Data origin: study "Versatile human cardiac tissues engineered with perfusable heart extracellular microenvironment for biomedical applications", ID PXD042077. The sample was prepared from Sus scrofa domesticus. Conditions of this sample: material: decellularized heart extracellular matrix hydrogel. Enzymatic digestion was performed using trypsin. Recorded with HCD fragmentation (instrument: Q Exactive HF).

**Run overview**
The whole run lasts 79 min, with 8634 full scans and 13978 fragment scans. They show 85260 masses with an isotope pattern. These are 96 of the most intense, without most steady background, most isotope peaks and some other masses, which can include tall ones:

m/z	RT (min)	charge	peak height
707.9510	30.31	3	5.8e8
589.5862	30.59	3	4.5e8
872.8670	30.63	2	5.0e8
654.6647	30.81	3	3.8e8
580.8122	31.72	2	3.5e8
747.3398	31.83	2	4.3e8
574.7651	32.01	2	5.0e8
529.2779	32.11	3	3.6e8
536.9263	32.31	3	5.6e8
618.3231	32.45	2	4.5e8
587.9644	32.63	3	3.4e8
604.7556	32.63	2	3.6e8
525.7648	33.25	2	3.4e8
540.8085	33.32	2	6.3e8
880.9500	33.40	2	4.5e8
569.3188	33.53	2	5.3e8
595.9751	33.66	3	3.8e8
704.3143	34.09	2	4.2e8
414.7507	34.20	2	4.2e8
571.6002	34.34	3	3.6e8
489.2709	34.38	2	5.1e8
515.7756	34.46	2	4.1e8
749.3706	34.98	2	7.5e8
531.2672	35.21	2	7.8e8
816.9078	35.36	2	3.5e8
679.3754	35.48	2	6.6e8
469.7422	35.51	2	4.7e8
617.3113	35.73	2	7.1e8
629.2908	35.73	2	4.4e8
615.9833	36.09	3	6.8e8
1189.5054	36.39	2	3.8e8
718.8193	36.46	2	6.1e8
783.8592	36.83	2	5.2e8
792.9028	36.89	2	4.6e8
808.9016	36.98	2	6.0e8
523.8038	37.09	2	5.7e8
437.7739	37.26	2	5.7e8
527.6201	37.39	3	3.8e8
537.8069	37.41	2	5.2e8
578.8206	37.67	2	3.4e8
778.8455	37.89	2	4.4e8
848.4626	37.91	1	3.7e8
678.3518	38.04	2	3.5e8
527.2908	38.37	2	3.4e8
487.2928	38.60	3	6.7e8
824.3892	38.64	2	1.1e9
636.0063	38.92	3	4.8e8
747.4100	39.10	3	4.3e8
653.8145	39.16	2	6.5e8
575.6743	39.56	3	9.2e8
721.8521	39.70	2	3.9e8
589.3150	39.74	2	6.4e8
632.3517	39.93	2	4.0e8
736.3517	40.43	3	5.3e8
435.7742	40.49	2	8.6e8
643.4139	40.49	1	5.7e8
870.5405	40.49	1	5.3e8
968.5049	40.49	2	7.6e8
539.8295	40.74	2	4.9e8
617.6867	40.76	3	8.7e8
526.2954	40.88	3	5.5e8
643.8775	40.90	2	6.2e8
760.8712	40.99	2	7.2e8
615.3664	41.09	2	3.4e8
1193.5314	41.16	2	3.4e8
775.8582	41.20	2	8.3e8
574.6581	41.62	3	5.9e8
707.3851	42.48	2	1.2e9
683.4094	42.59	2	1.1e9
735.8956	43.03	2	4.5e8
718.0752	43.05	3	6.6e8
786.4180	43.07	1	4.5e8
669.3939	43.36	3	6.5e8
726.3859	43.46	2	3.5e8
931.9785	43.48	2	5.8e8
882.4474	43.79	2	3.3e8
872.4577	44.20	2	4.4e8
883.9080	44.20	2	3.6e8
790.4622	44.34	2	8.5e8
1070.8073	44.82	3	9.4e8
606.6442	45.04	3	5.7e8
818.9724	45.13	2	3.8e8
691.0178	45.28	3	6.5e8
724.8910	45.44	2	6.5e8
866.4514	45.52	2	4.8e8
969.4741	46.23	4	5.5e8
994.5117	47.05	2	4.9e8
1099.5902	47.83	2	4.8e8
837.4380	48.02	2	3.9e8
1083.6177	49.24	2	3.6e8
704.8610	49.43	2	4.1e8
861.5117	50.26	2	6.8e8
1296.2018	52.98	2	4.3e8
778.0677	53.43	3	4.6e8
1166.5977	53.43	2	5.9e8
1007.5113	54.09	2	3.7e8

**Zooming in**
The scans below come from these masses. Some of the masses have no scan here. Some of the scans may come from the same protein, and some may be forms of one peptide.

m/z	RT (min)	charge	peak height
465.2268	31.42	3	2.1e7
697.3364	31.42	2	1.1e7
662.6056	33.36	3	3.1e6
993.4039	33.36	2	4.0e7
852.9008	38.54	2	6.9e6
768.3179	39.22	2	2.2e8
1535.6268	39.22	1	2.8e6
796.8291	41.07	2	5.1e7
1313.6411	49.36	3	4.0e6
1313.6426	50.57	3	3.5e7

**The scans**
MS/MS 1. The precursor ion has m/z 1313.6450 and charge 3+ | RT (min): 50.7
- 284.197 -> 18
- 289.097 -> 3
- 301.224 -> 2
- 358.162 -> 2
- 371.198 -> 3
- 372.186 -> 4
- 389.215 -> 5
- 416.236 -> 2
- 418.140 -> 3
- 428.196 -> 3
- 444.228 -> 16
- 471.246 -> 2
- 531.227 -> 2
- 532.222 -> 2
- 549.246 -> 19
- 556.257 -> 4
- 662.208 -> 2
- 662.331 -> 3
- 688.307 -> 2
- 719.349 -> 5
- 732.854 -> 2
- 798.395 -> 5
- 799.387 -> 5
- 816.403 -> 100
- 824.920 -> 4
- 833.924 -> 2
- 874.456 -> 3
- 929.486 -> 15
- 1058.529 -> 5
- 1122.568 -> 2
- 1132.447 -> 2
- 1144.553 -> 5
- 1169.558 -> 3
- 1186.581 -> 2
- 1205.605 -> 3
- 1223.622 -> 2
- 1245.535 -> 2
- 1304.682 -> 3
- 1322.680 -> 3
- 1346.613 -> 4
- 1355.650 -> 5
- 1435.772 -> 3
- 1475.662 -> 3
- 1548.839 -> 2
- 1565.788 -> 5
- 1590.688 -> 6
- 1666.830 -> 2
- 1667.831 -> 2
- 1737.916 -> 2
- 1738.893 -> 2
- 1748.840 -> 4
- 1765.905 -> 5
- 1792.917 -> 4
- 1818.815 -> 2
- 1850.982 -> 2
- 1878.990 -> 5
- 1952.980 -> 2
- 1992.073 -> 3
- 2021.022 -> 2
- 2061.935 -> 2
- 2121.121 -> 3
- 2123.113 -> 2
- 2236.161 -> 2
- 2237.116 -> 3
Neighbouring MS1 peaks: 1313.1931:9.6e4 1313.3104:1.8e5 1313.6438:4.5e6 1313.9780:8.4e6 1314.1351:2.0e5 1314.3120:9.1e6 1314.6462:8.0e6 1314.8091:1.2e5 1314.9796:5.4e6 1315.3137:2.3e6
Top candidate: [Carbamidomethyl]-ILC[Carbamidomethyl]PGGEGFRPNPITVILEDIDEC[Carbamidomethyl]QELPGLC[Carbamidomethyl]QGGK
Est. probability: 0.70
From: Fibrillin-1 (FBN1, Q9TV36), if the peptide is right
Peaks accounted for: 816.40 y8; 549.25 y5; 284.20 b2; 444.23 b3; 929.49 y9; 1590.69 y14; 719.35 y7; 1144.55 b10; 1765.91 b16; 389.22 y4; 1355.65 b12; 1058.53 y10; 1878.99 b17; 1565.79 b14; 824.92 b15-H2O 2+; 1346.61 y12; 556.26 int. PGLC[Carbamidomethyl]Q; 372.19 y4-NH3; 418.14 int. EC[Carbamidomethyl]Q; 1475.66 y13; 874.46 b16-H2O 2+; 662.33 y6; 1992.07 b18; 428.20 int. LC[Carbamidomethyl]PG; 289.10 int. C[Carbamidomethyl]Q; 1169.56 y11-NH3; 2121.12 b19; 1667.83 b15 M+1; 1186.58 y11; 532.22 y5-NH3; 358.16 int. LED; 1666.83 b15; 471.25 int. ILED; 1818.82 y16; 1850.98 a17; 833.92 b15 2+; 1737.92 a16; 531.23 int. C[Carbamidomethyl]QEL; 2236.16 b20; 416.24 a3

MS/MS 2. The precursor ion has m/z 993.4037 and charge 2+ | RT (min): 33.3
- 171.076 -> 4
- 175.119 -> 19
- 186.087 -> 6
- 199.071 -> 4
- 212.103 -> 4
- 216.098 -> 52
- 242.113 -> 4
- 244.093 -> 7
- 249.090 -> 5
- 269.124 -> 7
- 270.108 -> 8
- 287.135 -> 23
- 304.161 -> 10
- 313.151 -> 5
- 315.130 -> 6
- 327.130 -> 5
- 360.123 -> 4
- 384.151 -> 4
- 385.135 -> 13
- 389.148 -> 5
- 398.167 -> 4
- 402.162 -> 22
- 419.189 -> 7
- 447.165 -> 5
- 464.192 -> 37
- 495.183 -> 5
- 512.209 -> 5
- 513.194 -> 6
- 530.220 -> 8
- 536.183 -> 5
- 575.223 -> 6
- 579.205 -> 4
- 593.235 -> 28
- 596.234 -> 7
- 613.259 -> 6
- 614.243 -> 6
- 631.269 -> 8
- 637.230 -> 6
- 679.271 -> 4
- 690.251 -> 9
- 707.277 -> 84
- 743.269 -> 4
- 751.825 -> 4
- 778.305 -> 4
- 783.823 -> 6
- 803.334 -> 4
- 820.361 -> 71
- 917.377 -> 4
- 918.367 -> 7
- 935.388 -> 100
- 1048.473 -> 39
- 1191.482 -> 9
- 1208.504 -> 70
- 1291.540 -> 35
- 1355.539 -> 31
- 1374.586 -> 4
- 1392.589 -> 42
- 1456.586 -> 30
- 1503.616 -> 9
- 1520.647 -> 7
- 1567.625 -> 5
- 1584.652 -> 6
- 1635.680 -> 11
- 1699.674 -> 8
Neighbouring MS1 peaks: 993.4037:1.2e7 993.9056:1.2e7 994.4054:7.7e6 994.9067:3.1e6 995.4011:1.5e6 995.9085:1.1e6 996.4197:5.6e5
Top candidate: TNADQTM[Oxidation]C[Carbamidomethyl]LDINEC[Carbamidomethyl]ER
Est. probability: 0.99
From: Fibrillin-1 (FBN1, Q9TV36)
Peaks accounted for: 935.39 y7; 707.28 y5; 820.36 y6; 1208.50 y9; 216.10 b2; 1392.59 y11-CH4SO; 1048.47 y8; 464.19 y3; 1291.54 y10-CH4SO; 1355.54 y10; 1456.59 y11; 593.24 y4; 287.14 b3; 402.16 b4; 175.12 y1; 385.14 b4-NH3; 1635.68 y13-CH4SO; 304.16 y2; 690.25 y5-NH3; 1191.48 y9-NH3; 270.11 b3-NH3; 631.27 b6; 530.22 b5; 1699.67 y13; 1520.65 y12-CH4SO; 918.37 y7-NH3; 269.12 b3-H2O; 244.09 int. DQ; 1584.65 y12; 575.22 y4-H2O; 186.09 int. NA; 513.19 b5-NH3; 613.26 b6-H2O; 614.24 b6-NH3; 783.82 y12-H2O 2+; 315.13 int. ADQ; 512.21 b5-H2O; 389.15 int. C[Carbamidomethyl]LD; 1567.63 y12-NH3; 249.09 int. TM[Oxidation]; 536.18 int. M[Oxidation]C[Carbamidomethyl]LD; 447.17 y3-NH3; 384.15 b4-H2O; 917.38 y7-H2O; 803.33 y6-NH3; 778.31 b7; 199.07 b2-NH3

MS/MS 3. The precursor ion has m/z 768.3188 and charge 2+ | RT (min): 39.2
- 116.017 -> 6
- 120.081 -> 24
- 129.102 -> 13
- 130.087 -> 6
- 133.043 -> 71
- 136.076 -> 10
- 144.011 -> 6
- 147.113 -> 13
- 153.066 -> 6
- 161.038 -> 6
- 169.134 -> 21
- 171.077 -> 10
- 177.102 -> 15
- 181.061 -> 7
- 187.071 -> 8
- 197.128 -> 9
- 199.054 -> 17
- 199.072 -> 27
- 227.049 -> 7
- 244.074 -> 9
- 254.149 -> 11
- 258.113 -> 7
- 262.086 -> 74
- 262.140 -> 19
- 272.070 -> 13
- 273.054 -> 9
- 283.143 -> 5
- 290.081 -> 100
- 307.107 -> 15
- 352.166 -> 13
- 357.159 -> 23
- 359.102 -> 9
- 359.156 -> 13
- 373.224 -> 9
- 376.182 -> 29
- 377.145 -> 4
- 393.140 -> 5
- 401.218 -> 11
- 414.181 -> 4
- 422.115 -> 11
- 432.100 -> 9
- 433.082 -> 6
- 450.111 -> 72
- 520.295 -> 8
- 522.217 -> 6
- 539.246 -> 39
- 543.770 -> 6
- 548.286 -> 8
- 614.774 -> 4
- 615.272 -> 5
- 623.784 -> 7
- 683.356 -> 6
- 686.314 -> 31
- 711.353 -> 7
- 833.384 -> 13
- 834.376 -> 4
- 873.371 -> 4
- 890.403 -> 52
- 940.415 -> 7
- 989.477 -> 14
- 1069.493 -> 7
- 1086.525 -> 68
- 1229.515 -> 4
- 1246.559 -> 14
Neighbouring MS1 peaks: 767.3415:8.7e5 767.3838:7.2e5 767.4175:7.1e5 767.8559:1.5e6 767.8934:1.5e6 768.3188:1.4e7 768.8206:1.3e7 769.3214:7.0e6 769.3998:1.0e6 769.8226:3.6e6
Top candidate: C[Carbamidomethyl]EC[Carbamidomethyl]PVGFFYNDK
Est. probability: 0.99
From: Fibrillin-1 (FBN1, Q9TV36)
Peaks accounted for: 290.08 b2; 262.09 a2; 450.11 b3; 133.04 a1; 1086.53 y9; 890.40 y7; 539.25 y4; 686.31 y5; 376.18 y3; 120.08 imm(F); 357.16 int. C[Carbamidomethyl]PV; 169.13 int. PV-CO; 262.14 y2; 1246.56 y10; 989.48 y8; 352.17 int. GFF; 359.16 y3-NH3; 129.10 y1-H2O; 147.11 y1; 272.07 b2-H2O; 833.38 y6; 401.22 int. PVGF; 254.15 int. PVG; 422.12 a3; 136.08 imm(Y); 432.10 b3-H2O; 197.13 int. PV; 548.29 int. PVGFF; 623.78 y10 2+; 1069.49 y9-NH3; 711.35 int. PVGFFY; 543.77 y9 2+; 130.09 y1-NH3; 522.22 y4-NH3; 615.27 y10-NH3 2+; 393.14 int. YND; 873.37 y7-NH3; 614.77 y10-H2O 2+; 414.18 int. C[Carbamidomethyl]PVG

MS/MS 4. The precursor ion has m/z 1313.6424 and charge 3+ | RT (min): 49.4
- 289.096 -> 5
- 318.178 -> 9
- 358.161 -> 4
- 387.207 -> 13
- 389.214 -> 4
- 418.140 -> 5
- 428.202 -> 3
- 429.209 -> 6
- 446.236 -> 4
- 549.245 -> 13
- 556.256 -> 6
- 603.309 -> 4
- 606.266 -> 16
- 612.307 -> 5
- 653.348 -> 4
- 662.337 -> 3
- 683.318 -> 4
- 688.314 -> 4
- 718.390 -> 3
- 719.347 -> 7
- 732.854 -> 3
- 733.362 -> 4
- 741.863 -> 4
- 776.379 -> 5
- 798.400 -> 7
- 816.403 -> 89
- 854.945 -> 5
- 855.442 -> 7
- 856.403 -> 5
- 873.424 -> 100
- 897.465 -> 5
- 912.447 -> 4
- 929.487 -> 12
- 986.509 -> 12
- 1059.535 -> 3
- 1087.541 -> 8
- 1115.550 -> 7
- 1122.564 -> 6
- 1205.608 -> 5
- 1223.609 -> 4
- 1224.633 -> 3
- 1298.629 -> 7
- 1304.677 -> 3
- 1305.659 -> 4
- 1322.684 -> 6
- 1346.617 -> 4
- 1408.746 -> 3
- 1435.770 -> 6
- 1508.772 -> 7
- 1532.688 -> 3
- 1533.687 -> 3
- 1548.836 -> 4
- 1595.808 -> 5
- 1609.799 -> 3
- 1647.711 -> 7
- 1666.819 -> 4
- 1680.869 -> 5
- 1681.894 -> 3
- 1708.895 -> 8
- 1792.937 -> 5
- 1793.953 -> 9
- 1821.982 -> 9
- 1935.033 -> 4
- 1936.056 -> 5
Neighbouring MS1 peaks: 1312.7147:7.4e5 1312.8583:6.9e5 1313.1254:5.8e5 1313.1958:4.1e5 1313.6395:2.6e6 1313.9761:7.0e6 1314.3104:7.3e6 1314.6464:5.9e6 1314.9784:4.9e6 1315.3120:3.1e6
Top candidate: ILC[Carbamidomethyl]PGGEGFRPNPITVILEDIDEC[Carbamidomethyl]QELPGLC[Carbamidomethyl]QGGK[Carbamidomethyl]
Est. probability: 0.55
From: Fibrillin-1 (FBN1, Q9TV36), if the peptide is right
Peaks accounted for: 873.42 y8; 606.27 y5; 387.21 b3; 986.51 y9; 318.18 y3; 1821.98 b17; 1708.90 b16; 1087.54 b10; 855.44 b16 2+ M+1; 1298.63 b12; 719.35 y6; 1115.55 y10; 1508.77 b14; 1647.71 y14; 556.26 int. PGLC[Carbamidomethyl]Q; 429.21 y4-NH3; 776.38 y7; 289.10 int. C[Carbamidomethyl]Q; 418.14 int. EC[Carbamidomethyl]Q; 854.95 b16 2+; 856.40 y8-NH3; 446.24 y4; 1935.03 b18; 358.16 int. LED; 1609.80 b15; 1059.54 a10; 1533.69 y13 M+1; 1532.69 y13

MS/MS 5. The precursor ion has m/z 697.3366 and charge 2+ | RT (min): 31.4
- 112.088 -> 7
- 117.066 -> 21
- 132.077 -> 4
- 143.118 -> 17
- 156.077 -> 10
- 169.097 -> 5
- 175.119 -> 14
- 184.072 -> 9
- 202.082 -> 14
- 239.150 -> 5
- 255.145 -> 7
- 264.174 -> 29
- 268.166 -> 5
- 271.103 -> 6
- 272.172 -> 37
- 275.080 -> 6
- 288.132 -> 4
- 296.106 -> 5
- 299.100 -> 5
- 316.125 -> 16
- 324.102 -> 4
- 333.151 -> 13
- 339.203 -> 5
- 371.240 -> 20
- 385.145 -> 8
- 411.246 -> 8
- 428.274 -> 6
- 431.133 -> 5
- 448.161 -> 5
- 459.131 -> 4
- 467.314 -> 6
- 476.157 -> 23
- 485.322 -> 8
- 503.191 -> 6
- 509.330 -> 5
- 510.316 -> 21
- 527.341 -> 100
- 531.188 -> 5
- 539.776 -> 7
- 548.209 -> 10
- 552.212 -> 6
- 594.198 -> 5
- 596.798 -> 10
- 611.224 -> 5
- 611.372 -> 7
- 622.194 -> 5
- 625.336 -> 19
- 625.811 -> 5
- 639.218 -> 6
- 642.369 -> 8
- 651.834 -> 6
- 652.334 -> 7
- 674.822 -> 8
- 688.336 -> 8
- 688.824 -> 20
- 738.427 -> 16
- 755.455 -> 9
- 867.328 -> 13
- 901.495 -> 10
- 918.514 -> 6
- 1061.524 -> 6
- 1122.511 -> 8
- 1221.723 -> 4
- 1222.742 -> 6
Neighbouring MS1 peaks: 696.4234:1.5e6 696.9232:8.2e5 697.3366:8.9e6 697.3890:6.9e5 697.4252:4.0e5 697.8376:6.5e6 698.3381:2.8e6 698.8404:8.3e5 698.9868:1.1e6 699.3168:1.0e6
Top candidate: [Carbamidomethyl]-SGNC[Carbamidomethyl]YLDVRPR
Est. probability: 0.70
From: Fibrillin-1 (FBN1, Q9TV36), if the peptide is right
Peaks accounted for: 527.34 y4; 272.17 y2; 476.16 b4; 117.07 a1; 510.32 y4-NH3; 688.82 precursor-NH3 2+; 625.34 y5-NH3; 316.13 b3; 738.43 y6-NH3; 175.12 y1; 202.08 b2; 867.33 b7; 596.80 y9 2+; 901.50 y7-NH3; 184.07 b2-H2O; 755.46 y6; 688.34 precursor-H2O 2+; 642.37 y5; 411.25 y3-NH3; 1122.51 b9; 112.09 imm(R-NH3); 539.78 y8 2+; 255.15 y2-NH3; 552.21 int. C[Carbamidomethyl]YLD; 275.08 int. NC[Carbamidomethyl]; 428.27 y3; 918.51 y7; 1061.52 y8-NH3; 639.22 b5; 509.33 y4-H2O; 296.11 int. C[Carbamidomethyl]Y-CO; 622.19 b5-NH3; 448.16 a4; 299.10 b3-NH3; 611.22 a5; 288.13 a3; 459.13 b4-NH3; 324.10 int. C[Carbamidomethyl]Y

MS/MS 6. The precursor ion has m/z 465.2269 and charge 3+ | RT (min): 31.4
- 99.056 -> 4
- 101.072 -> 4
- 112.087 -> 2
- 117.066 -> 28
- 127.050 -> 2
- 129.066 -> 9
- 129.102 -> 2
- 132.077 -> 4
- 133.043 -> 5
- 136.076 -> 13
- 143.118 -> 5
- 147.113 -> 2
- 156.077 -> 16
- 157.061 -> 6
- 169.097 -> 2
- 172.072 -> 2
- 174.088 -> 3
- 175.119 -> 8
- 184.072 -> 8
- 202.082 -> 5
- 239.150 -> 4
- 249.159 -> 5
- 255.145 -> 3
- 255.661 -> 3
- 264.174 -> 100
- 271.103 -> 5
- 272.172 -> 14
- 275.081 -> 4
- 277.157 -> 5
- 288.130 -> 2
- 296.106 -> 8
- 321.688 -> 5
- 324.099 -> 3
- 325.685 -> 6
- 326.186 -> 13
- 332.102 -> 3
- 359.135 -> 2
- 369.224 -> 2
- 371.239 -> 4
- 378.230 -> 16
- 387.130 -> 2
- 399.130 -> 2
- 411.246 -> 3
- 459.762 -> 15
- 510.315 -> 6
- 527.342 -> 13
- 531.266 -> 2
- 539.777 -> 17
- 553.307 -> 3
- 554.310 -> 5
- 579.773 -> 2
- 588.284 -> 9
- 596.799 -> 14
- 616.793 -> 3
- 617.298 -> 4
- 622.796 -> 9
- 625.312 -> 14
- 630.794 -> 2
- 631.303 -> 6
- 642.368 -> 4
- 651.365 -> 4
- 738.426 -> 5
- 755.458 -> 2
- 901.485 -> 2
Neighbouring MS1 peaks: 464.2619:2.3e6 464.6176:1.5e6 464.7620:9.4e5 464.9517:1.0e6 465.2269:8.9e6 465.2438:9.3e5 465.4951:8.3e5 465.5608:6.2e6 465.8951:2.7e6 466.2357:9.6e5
Top candidate: [Carbamidomethyl]-SGNC[Carbamidomethyl]YLDVRPR
Est. probability: 0.90
From: Fibrillin-1 (FBN1, Q9TV36)
Peaks accounted for: 264.17 y4 2+; 117.07 a1; 539.78 y8 2+; 378.23 y6 2+; 459.76 y7 2+; 625.31 y10 2+; 272.17 y2; 596.80 y9 2+; 136.08 imm(Y); 527.34 y4; 588.28 y9-NH3 2+; 184.07 b2-H2O; 175.12 y1; 296.11 int. C[Carbamidomethyl]Y-CO; 510.32 y4-NH3; 321.69 y5 2+; 249.16 int. YL-CO; 133.04 imm(C(cam)); 738.43 y6-NH3; 202.08 b2; 277.16 int. YL; 275.08 int. NC[Carbamidomethyl]; 642.37 y5; 617.30 y10-NH3 2+ M+1; 255.15 y2-NH3; 174.09 a2; 411.25 y3-NH3; 616.79 y10-NH3 2+; 324.10 int. C[Carbamidomethyl]Y; 255.66 y4-NH3 2+; 332.10 int. GNC[Carbamidomethyl]; 755.46 y6; 112.09 imm(R-NH3); 369.22 y6-H2O 2+; 172.07 int. GN; 288.13 a3; 531.27 y8-NH3 2+; 901.49 y7-NH3

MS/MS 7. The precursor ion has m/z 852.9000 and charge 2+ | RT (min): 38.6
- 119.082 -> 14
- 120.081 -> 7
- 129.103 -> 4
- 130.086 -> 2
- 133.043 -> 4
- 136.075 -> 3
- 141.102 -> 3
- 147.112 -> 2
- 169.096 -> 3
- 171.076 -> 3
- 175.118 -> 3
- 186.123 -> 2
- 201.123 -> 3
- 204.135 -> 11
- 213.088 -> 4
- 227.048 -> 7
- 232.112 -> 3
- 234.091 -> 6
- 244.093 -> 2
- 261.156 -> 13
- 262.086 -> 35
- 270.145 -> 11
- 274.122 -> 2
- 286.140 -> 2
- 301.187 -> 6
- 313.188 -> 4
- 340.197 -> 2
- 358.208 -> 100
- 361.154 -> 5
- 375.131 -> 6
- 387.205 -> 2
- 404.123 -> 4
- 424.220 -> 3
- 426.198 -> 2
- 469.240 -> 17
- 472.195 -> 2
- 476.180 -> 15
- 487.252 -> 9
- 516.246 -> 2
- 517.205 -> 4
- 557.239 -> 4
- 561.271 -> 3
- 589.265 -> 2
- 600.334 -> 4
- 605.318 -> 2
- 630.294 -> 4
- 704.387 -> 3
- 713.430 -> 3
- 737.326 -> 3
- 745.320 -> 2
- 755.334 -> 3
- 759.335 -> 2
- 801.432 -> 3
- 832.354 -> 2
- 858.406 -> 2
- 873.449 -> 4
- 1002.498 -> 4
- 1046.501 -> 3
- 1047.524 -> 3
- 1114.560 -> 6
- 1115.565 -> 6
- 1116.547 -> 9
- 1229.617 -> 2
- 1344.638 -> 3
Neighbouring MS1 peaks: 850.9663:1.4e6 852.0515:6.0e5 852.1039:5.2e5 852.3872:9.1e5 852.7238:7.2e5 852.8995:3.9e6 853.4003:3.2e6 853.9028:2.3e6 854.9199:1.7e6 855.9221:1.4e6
Top candidate: TC[Carbamidomethyl]VDINEC[Carbamidomethyl]LLEPGK[Carbamidomethyl]
Est. probability: 0.25
Other candidates: TC[Carbamidomethyl]VDINEC[Carbamidomethyl]LLE[Carbamidomethyl]PGK, 0.05
These differ only in where the modification sits.
From: Fibrillin-1 (FBN1, Q9TV36), if the peptide is right
Peaks accounted for (first sequence): 358.21 y3; 262.09 b2; 469.24 y4-H2O; 476.18 b4; 261.16 y2; 204.14 y1; 487.25 y4; 1116.55 y9; 375.13 int. C[Carbamidomethyl]VD; 234.09 a2; 361.15 b3; 133.04 imm(C(cam)); 873.45 y7; 404.12 int. NEC[Carbamidomethyl]; 1002.50 y8; 600.33 y5; 517.21 int. INEC[Carbamidomethyl]; 1344.64 y11; 561.27 a5; 244.09 int. NE; 832.35 b7; 1229.62 y10; 516.25 int. EC[Carbamidomethyl]LL; 589.27 b5; 186.12 y1-H2O; 340.20 y3-H2O; 274.12 int. C[Carbamidomethyl]L; 387.21 int. C[Carbamidomethyl]LL

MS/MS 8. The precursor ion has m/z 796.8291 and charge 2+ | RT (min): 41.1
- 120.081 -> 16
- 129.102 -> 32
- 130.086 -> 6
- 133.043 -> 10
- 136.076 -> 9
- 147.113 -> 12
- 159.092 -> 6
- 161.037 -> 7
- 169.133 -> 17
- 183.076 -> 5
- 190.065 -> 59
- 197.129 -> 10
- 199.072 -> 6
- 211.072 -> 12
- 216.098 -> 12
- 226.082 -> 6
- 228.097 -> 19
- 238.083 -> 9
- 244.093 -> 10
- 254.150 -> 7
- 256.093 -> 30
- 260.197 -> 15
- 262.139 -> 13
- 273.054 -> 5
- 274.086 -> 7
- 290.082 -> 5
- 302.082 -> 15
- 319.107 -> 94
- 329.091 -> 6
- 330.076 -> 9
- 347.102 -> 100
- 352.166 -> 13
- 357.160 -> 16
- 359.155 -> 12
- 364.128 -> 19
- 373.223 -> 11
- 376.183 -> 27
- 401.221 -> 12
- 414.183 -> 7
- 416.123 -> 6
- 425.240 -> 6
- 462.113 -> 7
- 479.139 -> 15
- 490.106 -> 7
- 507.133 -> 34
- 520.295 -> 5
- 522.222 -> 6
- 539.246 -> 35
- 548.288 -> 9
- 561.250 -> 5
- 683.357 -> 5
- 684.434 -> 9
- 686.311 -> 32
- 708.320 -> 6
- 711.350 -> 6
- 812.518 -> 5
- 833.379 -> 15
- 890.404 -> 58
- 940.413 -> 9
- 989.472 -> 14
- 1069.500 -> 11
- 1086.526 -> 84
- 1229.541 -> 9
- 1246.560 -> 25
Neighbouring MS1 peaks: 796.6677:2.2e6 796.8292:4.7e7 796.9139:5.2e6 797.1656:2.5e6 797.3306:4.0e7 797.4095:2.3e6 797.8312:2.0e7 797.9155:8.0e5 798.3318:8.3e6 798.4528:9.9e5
Top candidate: [Carbamidomethyl]-C[Carbamidomethyl]EC[Carbamidomethyl]PVGFFYNDK
Est. probability: 0.50
Other candidates: C[Carbamidomethyl]E[Carbamidomethyl]C[Carbamidomethyl]PVGFFYNDK, 0.25
These differ only in where the modification sits.
From: Fibrillin-1 (FBN1, Q9TV36), if the peptide is right
Peaks accounted for (first sequence): 347.10 b2; 319.11 a2; 1086.53 y9; 190.07 a1; 890.40 y7; 539.25 y4; 507.13 b3; 686.31 y5; 129.10 y1-H2O; 376.18 y3; 1246.56 y10; 169.13 int. PV-CO; 120.08 imm(F); 357.16 int. C[Carbamidomethyl]PV; 479.14 a3; 833.38 y6; 989.47 y8; 262.14 y2; 352.17 int. GFF; 147.11 y1; 359.16 y3-NH3; 401.22 int. PVGF; 1069.50 y9-NH3; 197.13 int. PV; 133.04 imm(C(cam)); 136.08 imm(Y); 548.29 int. PVGFF; 254.15 int. PVG; 414.18 int. C[Carbamidomethyl]PVG; 329.09 b2-H2O; 130.09 y1-NH3; 711.35 int. PVGFFY; 522.22 y4-NH3; 290.08 int. EC[Carbamidomethyl]

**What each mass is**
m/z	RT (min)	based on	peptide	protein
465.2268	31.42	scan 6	[Carbamidomethyl]-SGNC[Carbamidomethyl]YLDVRPR	FBN1
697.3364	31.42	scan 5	[Carbamidomethyl]-SGNC[Carbamidomethyl]YLDVRPR (uncertain)	FBN1, if the peptide is right
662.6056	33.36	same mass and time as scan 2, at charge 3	TNADQTM[Oxidation]C[Carbamidomethyl]LDINEC[Carbamidomethyl]ER	FBN1
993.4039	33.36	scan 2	TNADQTM[Oxidation]C[Carbamidomethyl]LDINEC[Carbamidomethyl]ER	FBN1
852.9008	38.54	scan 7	TC[Carbamidomethyl]VDINEC[Carbamidomethyl]LLEPGK[Carbamidomethyl] (only a guess)	FBN1, if the peptide is right
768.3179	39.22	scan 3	C[Carbamidomethyl]EC[Carbamidomethyl]PVGFFYNDK	FBN1
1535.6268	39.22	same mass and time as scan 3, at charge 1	C[Carbamidomethyl]EC[Carbamidomethyl]PVGFFYNDK	FBN1
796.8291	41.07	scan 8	[Carbamidomethyl]-C[Carbamidomethyl]EC[Carbamidomethyl]PVGFFYNDK (only a guess)	FBN1, if the peptide is right
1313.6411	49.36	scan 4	ILC[Carbamidomethyl]PGGEGFRPNPITVILEDIDEC[Carbamidomethyl]QELPGLC[Carbamidomethyl]QGGK[Carbamidomethyl] (uncertain)	FBN1, if the peptide is right
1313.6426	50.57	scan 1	[Carbamidomethyl]-ILC[Carbamidomethyl]PGGEGFRPNPITVILEDIDEC[Carbamidomethyl]QELPGLC[Carbamidomethyl]QGGK (uncertain)	FBN1, if the peptide is right

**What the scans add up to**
- Scans 2, 3 and 6: 3 peptides of Fibrillin-1 (FBN1, Q9TV36). These scans cover residues 1531-1541, 1791-1802 and 1882-1897 of its 2871 residues. Scans 1, 4, 5, 7 and 8 may belong here too.